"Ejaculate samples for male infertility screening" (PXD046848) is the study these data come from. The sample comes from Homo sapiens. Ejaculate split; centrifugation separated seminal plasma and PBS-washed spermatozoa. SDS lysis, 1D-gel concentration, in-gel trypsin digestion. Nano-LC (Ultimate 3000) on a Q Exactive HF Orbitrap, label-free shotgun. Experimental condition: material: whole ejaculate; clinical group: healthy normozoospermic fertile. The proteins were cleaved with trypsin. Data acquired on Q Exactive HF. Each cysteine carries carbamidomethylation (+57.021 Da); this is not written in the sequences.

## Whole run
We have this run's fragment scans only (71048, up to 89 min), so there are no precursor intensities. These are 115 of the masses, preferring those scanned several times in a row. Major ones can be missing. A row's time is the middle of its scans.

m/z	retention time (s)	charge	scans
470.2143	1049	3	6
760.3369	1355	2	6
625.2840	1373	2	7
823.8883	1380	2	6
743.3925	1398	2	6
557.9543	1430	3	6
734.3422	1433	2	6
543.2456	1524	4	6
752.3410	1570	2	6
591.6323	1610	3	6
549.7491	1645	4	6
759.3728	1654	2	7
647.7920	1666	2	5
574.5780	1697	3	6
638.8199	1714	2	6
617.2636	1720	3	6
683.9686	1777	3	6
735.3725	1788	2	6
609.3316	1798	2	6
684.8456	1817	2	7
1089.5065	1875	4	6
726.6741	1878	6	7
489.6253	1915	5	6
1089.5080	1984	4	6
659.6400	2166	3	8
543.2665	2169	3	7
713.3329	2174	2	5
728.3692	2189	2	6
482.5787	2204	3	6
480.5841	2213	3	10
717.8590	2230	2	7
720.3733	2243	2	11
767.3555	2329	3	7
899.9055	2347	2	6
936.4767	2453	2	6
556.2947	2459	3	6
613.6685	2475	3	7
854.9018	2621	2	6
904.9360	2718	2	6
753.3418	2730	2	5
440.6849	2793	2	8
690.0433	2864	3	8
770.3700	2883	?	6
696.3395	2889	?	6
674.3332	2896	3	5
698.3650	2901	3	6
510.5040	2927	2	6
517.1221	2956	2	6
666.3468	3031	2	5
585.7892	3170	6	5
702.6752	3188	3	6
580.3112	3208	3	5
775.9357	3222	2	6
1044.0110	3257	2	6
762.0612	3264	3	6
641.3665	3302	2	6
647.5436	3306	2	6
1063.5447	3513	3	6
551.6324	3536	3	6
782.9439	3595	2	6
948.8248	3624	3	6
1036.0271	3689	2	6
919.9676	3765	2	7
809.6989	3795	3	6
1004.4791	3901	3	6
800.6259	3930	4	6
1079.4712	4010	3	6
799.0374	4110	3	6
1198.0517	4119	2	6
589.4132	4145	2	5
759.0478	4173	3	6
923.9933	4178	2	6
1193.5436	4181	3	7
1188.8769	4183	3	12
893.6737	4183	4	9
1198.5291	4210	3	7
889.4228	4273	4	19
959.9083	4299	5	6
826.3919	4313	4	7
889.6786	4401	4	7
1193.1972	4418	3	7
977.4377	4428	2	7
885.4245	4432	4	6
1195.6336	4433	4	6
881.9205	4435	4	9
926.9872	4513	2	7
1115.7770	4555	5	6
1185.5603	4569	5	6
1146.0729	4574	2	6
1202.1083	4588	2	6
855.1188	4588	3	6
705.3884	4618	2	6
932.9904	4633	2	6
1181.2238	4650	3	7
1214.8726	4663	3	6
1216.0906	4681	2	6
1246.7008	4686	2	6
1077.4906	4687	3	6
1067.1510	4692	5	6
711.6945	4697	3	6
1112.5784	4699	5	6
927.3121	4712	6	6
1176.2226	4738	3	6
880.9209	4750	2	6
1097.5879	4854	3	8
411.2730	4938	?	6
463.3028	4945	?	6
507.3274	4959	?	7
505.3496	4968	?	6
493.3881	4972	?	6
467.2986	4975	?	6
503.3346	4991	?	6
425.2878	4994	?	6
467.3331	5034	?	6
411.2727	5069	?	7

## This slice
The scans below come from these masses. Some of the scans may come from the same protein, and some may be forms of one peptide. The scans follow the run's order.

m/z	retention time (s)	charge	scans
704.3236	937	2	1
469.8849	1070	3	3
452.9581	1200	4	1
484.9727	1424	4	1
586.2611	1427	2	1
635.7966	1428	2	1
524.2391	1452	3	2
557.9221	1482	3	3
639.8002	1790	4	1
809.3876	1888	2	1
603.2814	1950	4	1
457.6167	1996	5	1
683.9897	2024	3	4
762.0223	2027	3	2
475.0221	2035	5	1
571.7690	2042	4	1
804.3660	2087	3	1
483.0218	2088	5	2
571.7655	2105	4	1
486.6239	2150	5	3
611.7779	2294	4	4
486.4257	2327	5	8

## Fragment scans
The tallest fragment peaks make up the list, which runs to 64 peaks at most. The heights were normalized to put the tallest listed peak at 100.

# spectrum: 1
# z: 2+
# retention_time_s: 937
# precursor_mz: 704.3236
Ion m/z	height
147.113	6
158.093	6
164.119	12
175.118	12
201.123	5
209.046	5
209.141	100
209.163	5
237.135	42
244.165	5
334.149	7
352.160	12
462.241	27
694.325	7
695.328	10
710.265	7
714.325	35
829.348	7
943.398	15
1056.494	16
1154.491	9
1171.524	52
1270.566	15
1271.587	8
Leading candidate: HVDINDHDWTR [almost certain, 99%]
Fragment ions: 175.118 [y1], 462.241 [y3], 714.325 [y5], 829.348 [y6], 943.398 [y7], 1056.494 [y8], 1171.524 [y9], 1270.566 [y10], 237.135 [b2], 352.160 [b3], 694.325 [b6], 158.093 [y1-NH3], 1154.491 [y9-NH3], 334.149 [b3-H2O], 209.141 [a2], 695.328 [prec-H2O 2+]

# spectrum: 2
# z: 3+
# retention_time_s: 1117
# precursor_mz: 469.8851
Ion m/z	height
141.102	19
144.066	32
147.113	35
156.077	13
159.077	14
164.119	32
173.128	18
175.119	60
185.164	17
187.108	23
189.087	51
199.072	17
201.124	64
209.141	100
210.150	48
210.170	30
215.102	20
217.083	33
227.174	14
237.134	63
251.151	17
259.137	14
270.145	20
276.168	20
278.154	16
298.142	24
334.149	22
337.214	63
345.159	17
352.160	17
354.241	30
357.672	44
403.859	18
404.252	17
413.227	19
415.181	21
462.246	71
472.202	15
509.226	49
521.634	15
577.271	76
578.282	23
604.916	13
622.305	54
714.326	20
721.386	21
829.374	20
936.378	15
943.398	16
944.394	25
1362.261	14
The same neutral mass as scan 1, at another charge, but 3 min later. Shared peaks include that scan's b2, b3, y1, y3, y5 and y7.
Leading candidate: HVDINDHDWTR [almost certain, 99%]
Fragment ions: 175.119 [y1], 276.168 [y2], 462.246 [y3], 577.271 [y4], 714.326 [y5], 357.672 [y5 2+], 415.181 [y6 2+], 943.398 [y7], 472.202 [y7 2+], 237.134 [b2], 352.160 [b3], 259.137 [y2-NH3], 334.149 [b3-H2O], 209.141 [a2]

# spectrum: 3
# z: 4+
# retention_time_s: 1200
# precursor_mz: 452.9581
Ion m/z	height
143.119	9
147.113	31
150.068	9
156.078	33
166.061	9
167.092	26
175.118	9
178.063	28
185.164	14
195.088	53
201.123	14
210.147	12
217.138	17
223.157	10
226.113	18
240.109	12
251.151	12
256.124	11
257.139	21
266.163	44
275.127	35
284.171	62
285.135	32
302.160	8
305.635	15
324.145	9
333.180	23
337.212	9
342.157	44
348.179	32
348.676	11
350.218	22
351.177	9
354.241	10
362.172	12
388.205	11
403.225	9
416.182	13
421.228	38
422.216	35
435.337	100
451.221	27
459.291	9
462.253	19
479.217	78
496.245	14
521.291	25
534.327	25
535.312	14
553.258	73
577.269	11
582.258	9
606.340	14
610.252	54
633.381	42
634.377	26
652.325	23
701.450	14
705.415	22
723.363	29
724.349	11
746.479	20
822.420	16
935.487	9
Leading candidate: not identified

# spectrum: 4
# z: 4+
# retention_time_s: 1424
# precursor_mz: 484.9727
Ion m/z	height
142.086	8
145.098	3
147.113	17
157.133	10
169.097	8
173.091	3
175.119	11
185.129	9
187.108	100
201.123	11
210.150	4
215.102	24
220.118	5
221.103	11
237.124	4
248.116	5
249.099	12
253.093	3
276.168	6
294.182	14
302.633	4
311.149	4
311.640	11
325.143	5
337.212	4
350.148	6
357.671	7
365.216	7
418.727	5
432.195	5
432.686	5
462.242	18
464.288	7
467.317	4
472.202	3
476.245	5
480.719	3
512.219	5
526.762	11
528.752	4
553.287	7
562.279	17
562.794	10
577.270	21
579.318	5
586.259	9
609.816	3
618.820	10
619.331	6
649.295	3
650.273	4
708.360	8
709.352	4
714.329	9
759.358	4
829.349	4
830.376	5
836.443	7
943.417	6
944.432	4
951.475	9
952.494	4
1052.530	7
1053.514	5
Against scan 2, the neutral mass is about 529.23 Da heavier. The peaks in common include that scan's y1, y2, y3, y4, y5, y5 2+, y7 and y7 2+.
Leading candidate: QHTYHVDINDHDWTR [almost certain, 99%]
Fragment ions: 175.119 [y1], 276.168 [y2], 462.242 [y3], 577.270 [y4], 714.329 [y5], 357.671 [y5 2+], 829.349 [y6], 943.417 [y7], 472.202 [y7 2+], 528.752 [y8 2+], 586.259 [y9 2+], 248.116 [b2-H2O], 249.099 [b2-NH3], 350.148 [b3-NH3], 512.219 [b4-H2O], 649.295 [b5-H2O], 650.273 [b5-NH3], 325.143 [b5-H2O 2+], 432.195 [b7-H2O 2+], 432.686 [b7-NH3 2+], 480.719 [prec-NH3 4+]

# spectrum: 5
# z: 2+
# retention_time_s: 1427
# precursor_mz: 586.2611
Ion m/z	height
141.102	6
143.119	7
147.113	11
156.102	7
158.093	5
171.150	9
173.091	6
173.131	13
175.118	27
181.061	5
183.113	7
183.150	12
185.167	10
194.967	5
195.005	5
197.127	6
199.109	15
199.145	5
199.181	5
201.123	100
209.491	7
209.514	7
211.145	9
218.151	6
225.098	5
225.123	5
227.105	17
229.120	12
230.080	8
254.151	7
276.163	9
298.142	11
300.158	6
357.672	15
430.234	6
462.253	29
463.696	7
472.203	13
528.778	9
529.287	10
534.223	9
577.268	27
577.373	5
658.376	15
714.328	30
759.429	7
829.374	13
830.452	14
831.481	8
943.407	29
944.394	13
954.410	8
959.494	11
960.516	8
Compared with scan 1, this peptide measures about 236.12 Da lighter. Shared peaks include that scan's y1, y3, y5 and y7.
Leading candidate: DINDHDWTR [almost certain, 99%]
Fragment ions: 175.118 [y1], 276.163 [y2], 462.253 [y3], 577.268 [y4], 714.328 [y5], 357.672 [y5 2+], 829.374 [y6], 943.407 [y7], 472.203 [y7 2+], 229.120 [b2], 158.093 [y1-NH3], 463.696 [y7-NH3 2+], 201.123 [a2]

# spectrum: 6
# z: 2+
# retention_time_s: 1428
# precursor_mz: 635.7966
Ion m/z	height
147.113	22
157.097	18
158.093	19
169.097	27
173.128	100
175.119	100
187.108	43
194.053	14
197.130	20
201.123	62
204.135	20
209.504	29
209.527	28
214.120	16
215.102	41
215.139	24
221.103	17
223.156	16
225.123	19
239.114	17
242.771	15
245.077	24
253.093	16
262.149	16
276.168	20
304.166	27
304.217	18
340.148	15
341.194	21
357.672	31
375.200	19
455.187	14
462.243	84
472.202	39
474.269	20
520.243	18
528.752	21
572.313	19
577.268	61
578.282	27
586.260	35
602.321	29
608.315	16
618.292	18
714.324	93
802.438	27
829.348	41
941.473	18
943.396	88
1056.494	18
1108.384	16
Against scan 5, this peptide measures about 99.07 Da heavier. Shared peaks include scan 5's y1, y2, y3, y4, y5, y5 2+, y7 and y7 2+.
Leading candidate: VDINDHDWTR [almost certain, 99%]
Fragment ions: 175.119 [y1], 276.168 [y2], 462.243 [y3], 577.268 [y4], 714.324 [y5], 357.672 [y5 2+], 829.348 [y6], 943.396 [y7], 472.202 [y7 2+], 1056.494 [y8], 528.752 [y8 2+], 586.260 [y9 2+], 215.102 [b2], 158.093 [y1-NH3], 520.243 [y8-NH3 2+], 187.108 [a2], 253.093 [internal DH]

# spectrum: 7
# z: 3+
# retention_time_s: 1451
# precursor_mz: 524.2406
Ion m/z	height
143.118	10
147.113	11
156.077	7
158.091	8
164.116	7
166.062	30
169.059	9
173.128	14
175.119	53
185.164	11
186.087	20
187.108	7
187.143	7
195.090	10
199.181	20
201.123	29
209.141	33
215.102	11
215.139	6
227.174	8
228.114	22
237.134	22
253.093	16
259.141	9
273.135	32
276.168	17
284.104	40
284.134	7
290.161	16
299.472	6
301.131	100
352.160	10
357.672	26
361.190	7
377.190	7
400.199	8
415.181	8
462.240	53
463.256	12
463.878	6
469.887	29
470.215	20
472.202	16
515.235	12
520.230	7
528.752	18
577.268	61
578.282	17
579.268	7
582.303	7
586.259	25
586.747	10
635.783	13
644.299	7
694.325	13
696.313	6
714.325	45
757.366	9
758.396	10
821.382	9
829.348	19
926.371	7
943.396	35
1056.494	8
Against scan 2, the neutral mass is about 163.07 Da heavier. Recurring here: that scan's y2, y3, y4, y5, y5 2+, y6 2+, y7 and y7 2+. Shifted by that mass: scan 2's b2 to 400.199 (b3 here).
Leading candidate: YHVDINDHDWTR [almost certain, 99%]
Fragment ions: 175.119 [y1], 276.168 [y2], 462.240 [y3], 577.268 [y4], 714.325 [y5], 357.672 [y5 2+], 829.348 [y6], 415.181 [y6 2+], 943.396 [y7], 472.202 [y7 2+], 1056.494 [y8], 528.752 [y8 2+], 586.259 [y9 2+], 635.783 [y10 2+], 301.131 [b2], 400.199 [b3], 158.091 [y1-NH3], 259.141 [y2-NH3], 696.313 [y5-H2O], 926.371 [y7-NH3], 520.230 [y8-NH3 2+], 273.135 [a2], 187.108 [internal VD-CO], 209.141 [internal HV-CO], 215.102 [internal VD], 237.134 [internal HV], 253.093 [internal DH], 352.160 [internal HVD]

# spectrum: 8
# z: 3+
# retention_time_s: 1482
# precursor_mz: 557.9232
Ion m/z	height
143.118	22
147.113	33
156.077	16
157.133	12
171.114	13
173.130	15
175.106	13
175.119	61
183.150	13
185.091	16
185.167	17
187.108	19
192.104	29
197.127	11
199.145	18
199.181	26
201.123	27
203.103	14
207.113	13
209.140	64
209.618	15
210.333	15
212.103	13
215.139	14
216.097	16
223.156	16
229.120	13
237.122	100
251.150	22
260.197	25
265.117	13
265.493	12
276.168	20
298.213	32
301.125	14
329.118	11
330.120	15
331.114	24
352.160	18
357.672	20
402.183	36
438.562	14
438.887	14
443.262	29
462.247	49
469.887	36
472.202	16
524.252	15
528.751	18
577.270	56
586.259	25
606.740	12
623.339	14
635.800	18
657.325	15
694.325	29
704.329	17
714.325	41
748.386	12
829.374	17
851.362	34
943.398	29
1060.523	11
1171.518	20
Compared with scan 7, the neutral mass is about 101.05 Da heavier. The peaks in common include that scan's y3, y4, y5, y5 2+, y7, y7 2+, y8 2+ and y9 2+. Moved by the same mass: that scan's b2 to 402.183 (b3 here).
Leading candidate: TYHVDINDHDWTR [almost certain, 99%]
Fragment ions: 175.119 [y1], 276.168 [y2], 462.247 [y3], 577.270 [y4], 714.325 [y5], 357.672 [y5 2+], 829.374 [y6], 943.398 [y7], 472.202 [y7 2+], 528.751 [y8 2+], 1171.518 [y9], 586.259 [y9 2+], 635.800 [y10 2+], 704.329 [y11 2+], 469.887 [y11 3+], 265.117 [b2], 402.183 [b3], 237.122 [a2], 352.160 [internal HVD]

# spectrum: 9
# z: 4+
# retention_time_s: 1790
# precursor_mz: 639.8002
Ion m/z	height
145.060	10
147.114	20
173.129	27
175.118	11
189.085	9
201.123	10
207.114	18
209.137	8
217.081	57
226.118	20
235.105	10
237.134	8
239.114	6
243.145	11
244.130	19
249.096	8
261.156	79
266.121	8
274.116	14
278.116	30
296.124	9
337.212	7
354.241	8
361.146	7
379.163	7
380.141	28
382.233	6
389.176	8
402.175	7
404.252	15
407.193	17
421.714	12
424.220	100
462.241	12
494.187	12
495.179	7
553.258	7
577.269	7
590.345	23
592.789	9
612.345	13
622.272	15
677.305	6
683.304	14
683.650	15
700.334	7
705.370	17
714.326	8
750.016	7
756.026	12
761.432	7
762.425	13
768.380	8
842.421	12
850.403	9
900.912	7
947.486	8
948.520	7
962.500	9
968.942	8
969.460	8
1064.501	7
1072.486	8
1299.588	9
Leading candidate: GSFSIQHTYHVDINDHDWTRK [highly likely, 90%]
Fragment ions: 147.114 [y1], 590.345 [y4], 705.370 [y5], 842.421 [y6], 421.714 [y6 2+], 592.789 [y9 2+], 1299.588 [y10], 768.380 [y12 2+], 968.942 [y15 2+], 145.060 [b2], 379.163 [b4], 274.116 [b3-H2O], 361.146 [b4-H2O]

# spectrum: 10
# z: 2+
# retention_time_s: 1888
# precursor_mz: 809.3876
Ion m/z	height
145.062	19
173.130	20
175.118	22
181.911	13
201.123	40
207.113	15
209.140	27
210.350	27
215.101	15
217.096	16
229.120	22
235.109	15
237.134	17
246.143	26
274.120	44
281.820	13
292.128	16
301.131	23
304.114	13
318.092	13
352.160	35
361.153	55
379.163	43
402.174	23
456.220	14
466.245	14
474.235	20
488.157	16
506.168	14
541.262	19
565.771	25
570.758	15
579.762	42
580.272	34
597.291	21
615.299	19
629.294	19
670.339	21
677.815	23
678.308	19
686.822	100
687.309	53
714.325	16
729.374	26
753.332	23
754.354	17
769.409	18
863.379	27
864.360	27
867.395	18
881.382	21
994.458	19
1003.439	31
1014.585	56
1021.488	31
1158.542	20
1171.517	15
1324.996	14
Leading candidate: GSFSIQHTYHVDIN [almost certain, 99%]
Fragment ions: 246.143 [y2], 597.291 [y5], 145.062 [b2], 292.128 [b3], 379.163 [b4], 1021.488 [b9], 1158.542 [b10], 579.762 [b10 2+], 629.294 [b11 2+], 686.822 [b12 2+], 229.120 [y2-NH3], 580.272 [y5-NH3], 274.120 [b3-H2O], 361.153 [b4-H2O], 474.235 [b5-H2O], 570.758 [b10-H2O 2+], 677.815 [b12-H2O 2+], 678.308 [b12-NH3 2+], 352.160 [internal HVD], 402.174 [internal HTY]

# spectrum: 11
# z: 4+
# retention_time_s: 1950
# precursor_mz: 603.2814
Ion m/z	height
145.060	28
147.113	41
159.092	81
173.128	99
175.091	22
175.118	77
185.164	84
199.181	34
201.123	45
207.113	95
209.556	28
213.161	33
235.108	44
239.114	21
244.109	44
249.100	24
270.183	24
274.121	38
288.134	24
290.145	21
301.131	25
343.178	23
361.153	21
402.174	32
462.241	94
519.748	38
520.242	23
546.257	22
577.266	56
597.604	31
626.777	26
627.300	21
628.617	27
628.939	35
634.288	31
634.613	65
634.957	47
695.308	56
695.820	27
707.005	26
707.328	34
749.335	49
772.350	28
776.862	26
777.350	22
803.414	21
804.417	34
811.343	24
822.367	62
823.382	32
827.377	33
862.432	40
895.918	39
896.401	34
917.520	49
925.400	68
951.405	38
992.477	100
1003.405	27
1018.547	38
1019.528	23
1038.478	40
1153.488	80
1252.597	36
Compared with scan 9, the neutral mass is about 146.08 Da lighter. Shared peaks include that scan's b2. Shifted by that mass, divided by the ion's charge: that scan's y9 2+ to 519.748 (y8 2+ here), y10 to 1153.488 (y9 here), y15 2+ to 895.918 (y14 2+ here).
Leading candidate: GSFSIQHTYHVDIND[-18.0106]HDWTR [more likely than not, 75%] or GSFSIQHTYHVDINDHD[-18.0106]WTR [less likely, 10%] or something unlisted [less likely, 15%]
Positional isomers that this scan does not fully resolve.
Fragment ions for the first candidate: 175.118 [y1], 462.241 [y3], 577.266 [y4], 811.343 [y6], 925.400 [y7], 1038.478 [y8], 519.748 [y8 2+], 1153.488 [y9], 626.777 [y10 2+], 695.308 [y11 2+], 776.862 [y12 2+], 827.377 [y13 2+], 895.918 [y14 2+], 597.604 [y14 3+], 707.005 [y17 3+], 145.060 [b2], 951.405 [y15-NH3 2+], 274.121 [b3-H2O], 361.153 [b4-H2O], 402.174 [internal HTY], 159.092 [Imm-W]

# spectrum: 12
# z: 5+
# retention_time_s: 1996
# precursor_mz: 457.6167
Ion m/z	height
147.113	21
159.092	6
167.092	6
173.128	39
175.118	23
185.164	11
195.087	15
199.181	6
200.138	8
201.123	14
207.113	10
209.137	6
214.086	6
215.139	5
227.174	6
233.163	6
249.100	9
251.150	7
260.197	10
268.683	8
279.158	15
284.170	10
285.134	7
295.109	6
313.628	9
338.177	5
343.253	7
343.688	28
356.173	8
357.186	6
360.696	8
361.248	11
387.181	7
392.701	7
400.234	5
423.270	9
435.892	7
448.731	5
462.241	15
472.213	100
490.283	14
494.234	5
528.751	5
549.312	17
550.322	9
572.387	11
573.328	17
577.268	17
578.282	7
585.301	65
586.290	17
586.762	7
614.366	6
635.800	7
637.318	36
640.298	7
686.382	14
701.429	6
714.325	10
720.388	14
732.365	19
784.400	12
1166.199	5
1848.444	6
Relative to scan 4, the neutral mass is about 347.19 Da heavier. Recurring here: scan 4's y1, y3, y4, y5, y7 2+ and y8 2+.
Leading candidate: FSIQHTYHVDINDHDWTR [highly likely, 90%]
Fragment ions: 175.118 [y1], 462.241 [y3], 577.268 [y4], 714.325 [y5], 472.213 [y7 2+], 528.751 [y8 2+], 635.800 [y10 2+], 207.113 [a2], 159.092 [Imm-W]

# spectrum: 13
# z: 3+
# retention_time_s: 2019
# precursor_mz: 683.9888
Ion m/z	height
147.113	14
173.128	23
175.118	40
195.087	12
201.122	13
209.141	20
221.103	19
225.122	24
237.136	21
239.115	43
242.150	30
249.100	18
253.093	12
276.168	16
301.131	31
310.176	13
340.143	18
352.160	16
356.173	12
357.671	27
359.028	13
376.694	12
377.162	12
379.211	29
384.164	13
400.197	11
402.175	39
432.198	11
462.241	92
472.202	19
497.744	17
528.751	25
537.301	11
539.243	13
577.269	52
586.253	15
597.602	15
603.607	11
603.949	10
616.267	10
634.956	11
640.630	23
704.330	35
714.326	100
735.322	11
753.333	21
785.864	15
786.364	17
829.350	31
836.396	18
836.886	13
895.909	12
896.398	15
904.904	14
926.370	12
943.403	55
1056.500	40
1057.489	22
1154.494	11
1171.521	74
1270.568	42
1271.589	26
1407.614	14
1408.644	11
Relative to scan 4, the neutral mass is about 113.08 Da heavier. The peaks in common include that scan's y4, y5, y5 2+, y6, y7, y7 2+, y8 2+ and y9 2+.
Leading candidate: IQHTYHVDINDHDWTR [almost certain, 99%]
Fragment ions: 175.118 [y1], 276.168 [y2], 462.241 [y3], 577.269 [y4], 714.326 [y5], 357.671 [y5 2+], 829.350 [y6], 943.403 [y7], 472.202 [y7 2+], 1056.500 [y8], 528.751 [y8 2+], 1171.521 [y9], 586.253 [y9 2+], 1270.568 [y10], 1407.614 [y11], 704.330 [y11 2+], 785.864 [y12 2+], 836.396 [y13 2+], 904.904 [y14 2+], 603.607 [y14 3+], 242.150 [b2], 379.211 [b3], 497.744 [b8 2+], 926.370 [y7-NH3], 1154.494 [y9-NH3], 895.909 [y14-H2O 2+], 896.398 [y14-NH3 2+], 225.122 [b2-NH3], 209.141 [internal HV-CO], 221.103 [internal HT-H2O], 237.136 [internal HV], 239.115 [internal HT], 253.093 [internal DH], 301.131 [internal YH], 352.160 [internal HVD], 400.197 [internal YHV], 402.175 [internal HTY], 786.364 [y12 2+ isotope]

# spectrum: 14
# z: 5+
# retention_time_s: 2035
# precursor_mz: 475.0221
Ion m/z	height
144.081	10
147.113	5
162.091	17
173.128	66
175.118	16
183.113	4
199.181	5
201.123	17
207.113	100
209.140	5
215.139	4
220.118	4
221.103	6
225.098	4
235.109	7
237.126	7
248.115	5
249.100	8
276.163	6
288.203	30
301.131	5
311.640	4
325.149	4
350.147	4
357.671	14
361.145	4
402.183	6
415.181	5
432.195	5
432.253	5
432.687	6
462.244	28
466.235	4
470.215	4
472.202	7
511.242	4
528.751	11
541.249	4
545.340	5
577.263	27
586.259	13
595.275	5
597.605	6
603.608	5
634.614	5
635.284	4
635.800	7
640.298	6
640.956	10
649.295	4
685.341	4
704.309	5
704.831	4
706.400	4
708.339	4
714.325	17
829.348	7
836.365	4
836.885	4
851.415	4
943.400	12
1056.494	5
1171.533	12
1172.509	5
Compared with scan 12, this peptide measures about 87.03 Da heavier. Recurring here: that scan's y1, y3, y4, y5, y7 2+, y8 2+ and y10 2+.
Leading candidate: SFSIQHTYHVDINDHDWTR [almost certain, 99%]
Fragment ions: 175.118 [y1], 276.163 [y2], 462.244 [y3], 577.263 [y4], 714.325 [y5], 357.671 [y5 2+], 829.348 [y6], 415.181 [y6 2+], 943.400 [y7], 472.202 [y7 2+], 1056.494 [y8], 528.751 [y8 2+], 1171.533 [y9], 586.259 [y9 2+], 635.800 [y10 2+], 836.365 [y13 2+], 603.608 [y14 3+], 235.109 [b2], 649.295 [b11-H2O 2+], 207.113 [a2], 173.128 [internal SI-CO], 183.113 [internal SI-H2O], 201.123 [internal SI], 301.131 [internal YH]

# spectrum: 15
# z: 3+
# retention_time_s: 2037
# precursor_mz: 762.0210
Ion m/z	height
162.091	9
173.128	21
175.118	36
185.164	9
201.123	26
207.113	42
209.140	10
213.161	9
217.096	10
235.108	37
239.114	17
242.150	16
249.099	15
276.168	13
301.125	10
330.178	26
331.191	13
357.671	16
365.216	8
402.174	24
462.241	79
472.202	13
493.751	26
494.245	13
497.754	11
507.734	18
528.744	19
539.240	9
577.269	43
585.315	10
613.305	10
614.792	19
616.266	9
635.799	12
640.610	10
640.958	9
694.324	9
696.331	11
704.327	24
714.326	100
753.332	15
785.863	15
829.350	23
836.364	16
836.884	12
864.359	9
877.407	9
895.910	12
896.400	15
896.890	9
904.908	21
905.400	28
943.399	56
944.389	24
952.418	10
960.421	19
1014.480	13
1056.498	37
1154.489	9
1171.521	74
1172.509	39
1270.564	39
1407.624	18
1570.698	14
Same neutral mass as scan 12, at another charge. Recurring here: that scan's y1, y3, y4, y5, y7 2+, y8 2+ and y10 2+.
Leading candidate: FSIQHTYHVDINDHDWTR [almost certain, 99%]
Fragment ions: 175.118 [y1], 276.168 [y2], 462.241 [y3], 577.269 [y4], 714.326 [y5], 357.671 [y5 2+], 829.350 [y6], 943.399 [y7], 472.202 [y7 2+], 1056.498 [y8], 528.744 [y8 2+], 1171.521 [y9], 1270.564 [y10], 635.799 [y10 2+], 1407.624 [y11], 704.327 [y11 2+], 836.364 [y13 2+], 904.908 [y14 2+], 235.108 [b2], 613.305 [b5], 877.407 [b7], 1014.480 [b8], 507.734 [b8 2+], 614.792 [b10 2+], 1570.698 [b13], 785.863 [b13 2+], 696.331 [y5-H2O], 1154.489 [y9-NH3], 895.910 [y14-H2O 2+], 896.400 [y14-NH3 2+], 960.421 [y15-NH3 2+], 217.096 [b2-H2O], 330.178 [b3-H2O], 207.113 [a2], 585.315 [a5], 173.128 [internal SI-CO], 201.123 [internal SI], 239.114 [internal HT], 242.150 [internal IQ], 402.174 [internal HTY]

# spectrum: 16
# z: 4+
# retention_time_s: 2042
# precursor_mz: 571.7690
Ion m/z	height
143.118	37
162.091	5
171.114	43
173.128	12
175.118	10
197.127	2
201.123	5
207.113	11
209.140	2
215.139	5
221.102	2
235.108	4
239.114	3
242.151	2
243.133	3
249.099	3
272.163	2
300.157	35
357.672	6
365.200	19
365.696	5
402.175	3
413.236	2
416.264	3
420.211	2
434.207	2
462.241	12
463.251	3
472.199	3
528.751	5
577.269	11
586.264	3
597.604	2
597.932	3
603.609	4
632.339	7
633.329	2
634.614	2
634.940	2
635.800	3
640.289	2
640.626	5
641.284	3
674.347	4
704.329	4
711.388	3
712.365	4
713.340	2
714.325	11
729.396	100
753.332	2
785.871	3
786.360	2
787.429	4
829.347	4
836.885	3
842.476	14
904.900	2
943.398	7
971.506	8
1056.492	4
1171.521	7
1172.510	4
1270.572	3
Same neutral mass as scan 12, in a different charge state. Shared peaks include scan 12's y1, y3, y4, y5, y8 2+ and y10 2+.
Leading candidate: FSIQHTYHVDINDHDWTR [almost certain, 99%]
Fragment ions: 175.118 [y1], 462.241 [y3], 577.269 [y4], 714.325 [y5], 357.672 [y5 2+], 829.347 [y6], 943.398 [y7], 472.199 [y7 2+], 1056.492 [y8], 528.751 [y8 2+], 1171.521 [y9], 586.264 [y9 2+], 1270.572 [y10], 635.800 [y10 2+], 704.329 [y11 2+], 904.900 [y14 2+], 603.609 [y14 3+], 235.108 [b2], 785.871 [b13 2+], 207.113 [a2], 402.175 [internal HTY]

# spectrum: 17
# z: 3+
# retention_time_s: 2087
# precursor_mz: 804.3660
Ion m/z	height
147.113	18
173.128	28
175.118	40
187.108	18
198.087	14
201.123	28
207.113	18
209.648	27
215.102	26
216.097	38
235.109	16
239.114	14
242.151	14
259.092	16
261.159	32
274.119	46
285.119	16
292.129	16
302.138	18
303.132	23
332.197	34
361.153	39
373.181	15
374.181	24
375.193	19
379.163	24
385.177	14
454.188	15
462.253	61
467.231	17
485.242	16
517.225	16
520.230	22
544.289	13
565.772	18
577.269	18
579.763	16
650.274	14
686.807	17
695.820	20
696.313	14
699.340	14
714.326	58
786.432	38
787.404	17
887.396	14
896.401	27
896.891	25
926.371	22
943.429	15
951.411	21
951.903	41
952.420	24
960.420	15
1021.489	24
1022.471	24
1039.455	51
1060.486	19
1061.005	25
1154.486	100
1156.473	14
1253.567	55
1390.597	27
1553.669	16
Relative to scan 14, the neutral mass is about 40.00 Da heavier. The peaks in common include that scan's y1, y3, y4 and y5.
Leading candidate: GSFSIQHTYHVDIN[-17.0265]DHDWTR [more likely than not, 75%] or something unlisted [less likely, 25%]
Fragment ions: 175.118 [y1], 462.253 [y3], 577.269 [y4], 714.326 [y5], 926.371 [y7], 1039.455 [y8], 520.230 [y8 2+], 1154.486 [y9], 1253.567 [y10], 1390.597 [y11], 695.820 [y11 2+], 1553.669 [y12], 896.401 [y14 2+], 960.420 [y15 2+], 1060.486 [y17 2+], 292.129 [b3], 379.163 [b4], 1021.489 [b9], 579.763 [b10 2+], 686.807 [b12 2+], 696.313 [y5-H2O], 887.396 [y14-H2O 2+], 951.411 [y15-H2O 2+], 951.903 [y15-NH3 2+], 274.119 [b3-H2O], 361.153 [b4-H2O], 173.128 [internal SI-CO], 187.108 [internal VD-CO], 201.123 [internal SI], 207.113 [internal SF-CO], 215.102 [internal VD], 235.109 [internal SF], 239.114 [internal HT], 242.151 [internal IQ]

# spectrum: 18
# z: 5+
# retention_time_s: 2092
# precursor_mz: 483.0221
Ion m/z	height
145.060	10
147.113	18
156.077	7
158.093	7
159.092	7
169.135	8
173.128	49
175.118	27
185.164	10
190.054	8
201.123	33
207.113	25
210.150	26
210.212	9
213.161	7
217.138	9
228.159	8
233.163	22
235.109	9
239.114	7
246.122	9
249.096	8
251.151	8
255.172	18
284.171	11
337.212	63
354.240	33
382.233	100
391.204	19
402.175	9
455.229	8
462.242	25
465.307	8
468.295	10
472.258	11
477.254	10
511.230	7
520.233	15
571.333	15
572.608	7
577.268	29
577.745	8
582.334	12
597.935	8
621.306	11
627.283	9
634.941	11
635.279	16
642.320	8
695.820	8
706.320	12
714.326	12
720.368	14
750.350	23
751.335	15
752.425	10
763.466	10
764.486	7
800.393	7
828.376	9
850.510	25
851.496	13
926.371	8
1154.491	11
Relative to scan 14, the neutral mass is about 40.00 Da heavier. Recurring here: that scan's y1, y3, y4 and y5.
Leading candidate: GSFSIQHTYHVDIN[-17.0265]DHDWTR [more likely than not, 70%] or something unlisted [less likely, 30%]
Fragment ions: 175.118 [y1], 462.242 [y3], 577.268 [y4], 714.326 [y5], 926.371 [y7], 520.233 [y8 2+], 1154.491 [y9], 577.745 [y9 2+], 627.283 [y10 2+], 695.820 [y11 2+], 597.935 [y14 3+], 145.060 [b2], 158.093 [y1-NH3], 511.230 [y8-H2O 2+], 159.092 [Imm-W]

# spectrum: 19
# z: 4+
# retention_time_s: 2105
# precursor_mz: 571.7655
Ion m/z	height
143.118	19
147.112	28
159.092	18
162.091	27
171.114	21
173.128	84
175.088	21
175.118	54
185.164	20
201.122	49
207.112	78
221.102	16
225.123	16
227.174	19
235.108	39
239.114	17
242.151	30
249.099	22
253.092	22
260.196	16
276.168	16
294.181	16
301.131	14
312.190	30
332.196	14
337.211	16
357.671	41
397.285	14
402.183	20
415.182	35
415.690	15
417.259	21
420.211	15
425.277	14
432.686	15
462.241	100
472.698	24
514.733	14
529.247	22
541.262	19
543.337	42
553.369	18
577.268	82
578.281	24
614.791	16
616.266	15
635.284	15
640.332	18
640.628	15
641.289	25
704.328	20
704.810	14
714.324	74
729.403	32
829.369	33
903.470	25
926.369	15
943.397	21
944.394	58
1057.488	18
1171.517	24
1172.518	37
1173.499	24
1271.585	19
Same neutral mass as scan 15, in a different charge state. Shared peaks include scan 15's y3, y4, y5, y5 2+, y6, y7, y9 and y11 2+.
Leading candidate: FSIQHTYHVDINDHDWTR [almost certain, 99%]
Fragment ions: 175.118 [y1], 276.168 [y2], 462.241 [y3], 577.268 [y4], 714.324 [y5], 357.671 [y5 2+], 829.369 [y6], 415.182 [y6 2+], 943.397 [y7], 1171.517 [y9], 704.328 [y11 2+], 235.108 [b2], 614.791 [b10 2+], 926.369 [y7-NH3], 207.112 [a2], 159.092 [Imm-W]

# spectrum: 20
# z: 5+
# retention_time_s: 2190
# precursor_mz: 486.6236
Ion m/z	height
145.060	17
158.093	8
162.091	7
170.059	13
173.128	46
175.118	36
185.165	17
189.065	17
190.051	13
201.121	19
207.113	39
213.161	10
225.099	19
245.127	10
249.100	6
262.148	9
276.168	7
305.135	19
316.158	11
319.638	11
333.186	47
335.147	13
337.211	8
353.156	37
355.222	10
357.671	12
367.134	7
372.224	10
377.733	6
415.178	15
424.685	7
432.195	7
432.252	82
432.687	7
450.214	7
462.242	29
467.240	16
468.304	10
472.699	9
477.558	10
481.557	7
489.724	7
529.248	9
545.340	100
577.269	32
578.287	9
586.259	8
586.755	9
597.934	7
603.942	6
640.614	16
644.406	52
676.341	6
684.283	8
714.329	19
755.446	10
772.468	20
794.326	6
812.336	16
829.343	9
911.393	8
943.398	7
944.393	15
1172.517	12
Relative to scan 14, this peptide measures about 58.01 Da heavier. Shared peaks include scan 14's y1, y2, y3, y4, y5, y5 2+, y6 and y6 2+.
Leading candidate: GSFSIQHTYHVDIN[+0.9840]DHDWTR [highly likely, 95%]
Fragment ions: 175.118 [y1], 276.168 [y2], 462.242 [y3], 577.269 [y4], 714.329 [y5], 357.671 [y5 2+], 829.343 [y6], 415.178 [y6 2+], 944.393 [y7], 472.699 [y7 2+], 529.248 [y8 2+], 353.156 [y8 3+], 1172.517 [y9], 586.755 [y9 2+], 603.942 [y14 3+], 145.060 [b2], 158.093 [y1-NH3], 812.336 [y6-NH3]

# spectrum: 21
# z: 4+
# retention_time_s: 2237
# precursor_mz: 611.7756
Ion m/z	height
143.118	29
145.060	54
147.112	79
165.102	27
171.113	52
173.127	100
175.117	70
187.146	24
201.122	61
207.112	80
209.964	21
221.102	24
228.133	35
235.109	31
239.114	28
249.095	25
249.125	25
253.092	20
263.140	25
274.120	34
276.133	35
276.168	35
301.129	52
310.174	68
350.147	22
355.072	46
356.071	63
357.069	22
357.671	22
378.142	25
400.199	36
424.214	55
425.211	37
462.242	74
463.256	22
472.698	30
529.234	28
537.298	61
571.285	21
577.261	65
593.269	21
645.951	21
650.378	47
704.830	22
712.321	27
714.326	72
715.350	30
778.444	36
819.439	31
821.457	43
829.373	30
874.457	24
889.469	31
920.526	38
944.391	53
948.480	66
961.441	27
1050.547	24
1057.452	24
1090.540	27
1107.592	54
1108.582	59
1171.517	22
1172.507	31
Leading candidate: GSFSIQHTYH[+15.9949]VDINDHDWTR [less likely, 35%] or something unlisted [more likely than not, 65%]
Fragment ions: 175.117 [y1], 276.168 [y2], 462.242 [y3], 577.261 [y4], 714.326 [y5], 357.671 [y5 2+], 829.373 [y6], 1171.517 [y9], 712.321 [y11 2+], 145.060 [b2], 425.211 [b11 3+], 274.120 [b3-H2O]

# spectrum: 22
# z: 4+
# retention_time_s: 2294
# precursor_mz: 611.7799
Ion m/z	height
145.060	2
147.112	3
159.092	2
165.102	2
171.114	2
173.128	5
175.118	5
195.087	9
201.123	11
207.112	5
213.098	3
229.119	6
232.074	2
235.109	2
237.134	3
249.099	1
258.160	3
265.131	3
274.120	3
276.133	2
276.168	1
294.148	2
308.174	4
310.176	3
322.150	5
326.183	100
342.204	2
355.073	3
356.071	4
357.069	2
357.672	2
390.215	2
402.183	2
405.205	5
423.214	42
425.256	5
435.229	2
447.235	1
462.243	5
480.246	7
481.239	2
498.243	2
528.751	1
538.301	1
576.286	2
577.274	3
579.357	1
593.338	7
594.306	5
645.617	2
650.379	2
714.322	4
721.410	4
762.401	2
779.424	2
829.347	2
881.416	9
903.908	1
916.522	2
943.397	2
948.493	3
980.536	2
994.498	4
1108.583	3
Leading candidate: GSFSIQHTYH[+15.9949]VDINDHDWTR [less likely, 20%] or GSFSIQH[+15.9949]TYHVDINDHDWTR [less likely, 20%] or something unlisted [about even, 60%]
Positional isomers that this scan does not fully resolve.
Fragment ions for the first candidate: 175.118 [y1], 276.168 [y2], 462.243 [y3], 577.274 [y4], 714.322 [y5], 357.672 [y5 2+], 829.347 [y6], 943.397 [y7], 528.751 [y8 2+], 145.060 [b2], 258.160 [y2-H2O], 903.908 [y14-H2O 2+], 274.120 [b3-H2O], 159.092 [Imm-W]

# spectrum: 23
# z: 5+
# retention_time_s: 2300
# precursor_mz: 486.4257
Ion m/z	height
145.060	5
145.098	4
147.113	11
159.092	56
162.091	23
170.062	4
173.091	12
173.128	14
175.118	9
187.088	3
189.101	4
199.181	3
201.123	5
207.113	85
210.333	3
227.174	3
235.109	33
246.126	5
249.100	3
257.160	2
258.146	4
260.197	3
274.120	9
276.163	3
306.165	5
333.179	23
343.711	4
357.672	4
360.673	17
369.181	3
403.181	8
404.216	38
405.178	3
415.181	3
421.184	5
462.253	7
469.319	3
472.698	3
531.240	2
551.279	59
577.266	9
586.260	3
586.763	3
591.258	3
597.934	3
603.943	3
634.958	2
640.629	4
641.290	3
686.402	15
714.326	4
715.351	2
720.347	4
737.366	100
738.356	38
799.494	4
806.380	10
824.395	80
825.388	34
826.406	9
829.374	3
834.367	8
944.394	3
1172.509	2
Against scan 20, the neutral mass is about 0.99 Da lighter. Shared peaks include scan 20's b2, y1, y2, y3, y4, y5, y5 2+ and y6 2+. Moved by the same mass, divided by the ion's charge: scan 20's y9 2+ to 586.260.
Leading candidate: GSFSIQHTYHVDINDHDWTR [highly likely, 90%]
Fragment ions: 175.118 [y1], 276.163 [y2], 462.253 [y3], 577.266 [y4], 714.326 [y5], 357.672 [y5 2+], 829.374 [y6], 415.181 [y6 2+], 586.260 [y9 2+], 145.060 [b2], 274.120 [b3-H2O], 159.092 [Imm-W], 586.763 [y9 2+ isotope]

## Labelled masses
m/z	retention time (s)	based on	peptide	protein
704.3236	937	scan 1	HVDINDHDWTR	SEMG2
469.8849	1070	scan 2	HVDINDHDWTR	SEMG2
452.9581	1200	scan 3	unlabelled	-
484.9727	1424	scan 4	QHTYHVDINDHDWTR	SEMG2
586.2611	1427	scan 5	DINDHDWTR	SEMG2
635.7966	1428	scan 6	VDINDHDWTR	SEMG2
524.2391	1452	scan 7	YHVDINDHDWTR	SEMG2
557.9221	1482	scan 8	TYHVDINDHDWTR	SEMG2
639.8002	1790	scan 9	GSFSIQHTYHVDINDHDWTRK	SEMG2
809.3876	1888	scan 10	GSFSIQHTYHVDIN	SEMG2
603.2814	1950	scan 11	GSFSIQHTYHVDIND[-18.0106]HDWTR (site uncertain)	SEMG2
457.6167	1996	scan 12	FSIQHTYHVDINDHDWTR	SEMG2
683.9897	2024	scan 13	IQHTYHVDINDHDWTR	SEMG2
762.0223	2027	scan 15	FSIQHTYHVDINDHDWTR	SEMG2
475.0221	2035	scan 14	SFSIQHTYHVDINDHDWTR	SEMG2
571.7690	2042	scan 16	FSIQHTYHVDINDHDWTR	SEMG2
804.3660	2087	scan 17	GSFSIQHTYHVDIN[-17.0265]DHDWTR (uncertain)	SEMG2, if the peptide is right
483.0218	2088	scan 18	GSFSIQHTYHVDIN[-17.0265]DHDWTR (uncertain)	SEMG2, if the peptide is right
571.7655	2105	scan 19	FSIQHTYHVDINDHDWTR	SEMG2
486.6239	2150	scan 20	GSFSIQHTYHVDIN[+0.9840]DHDWTR	SEMG2
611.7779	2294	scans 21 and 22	GSFSIQHTYH[+15.9949]VDINDHDWTR (only a guess)	SEMG2, if the peptide is right
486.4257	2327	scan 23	GSFSIQHTYHVDINDHDWTR	SEMG2

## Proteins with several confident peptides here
- Scans 1, 2, 4, 5, 6, 7, 8, 9, 10, 11, 12, 13, 14, 15, 16, 19, 20 and 23: 12 peptides of Semenogelin-2 (SEMG2, Q02383). These scans cover residues 61-81 of its 582 residues. Scans 17, 18, 21 and 22 may belong here too.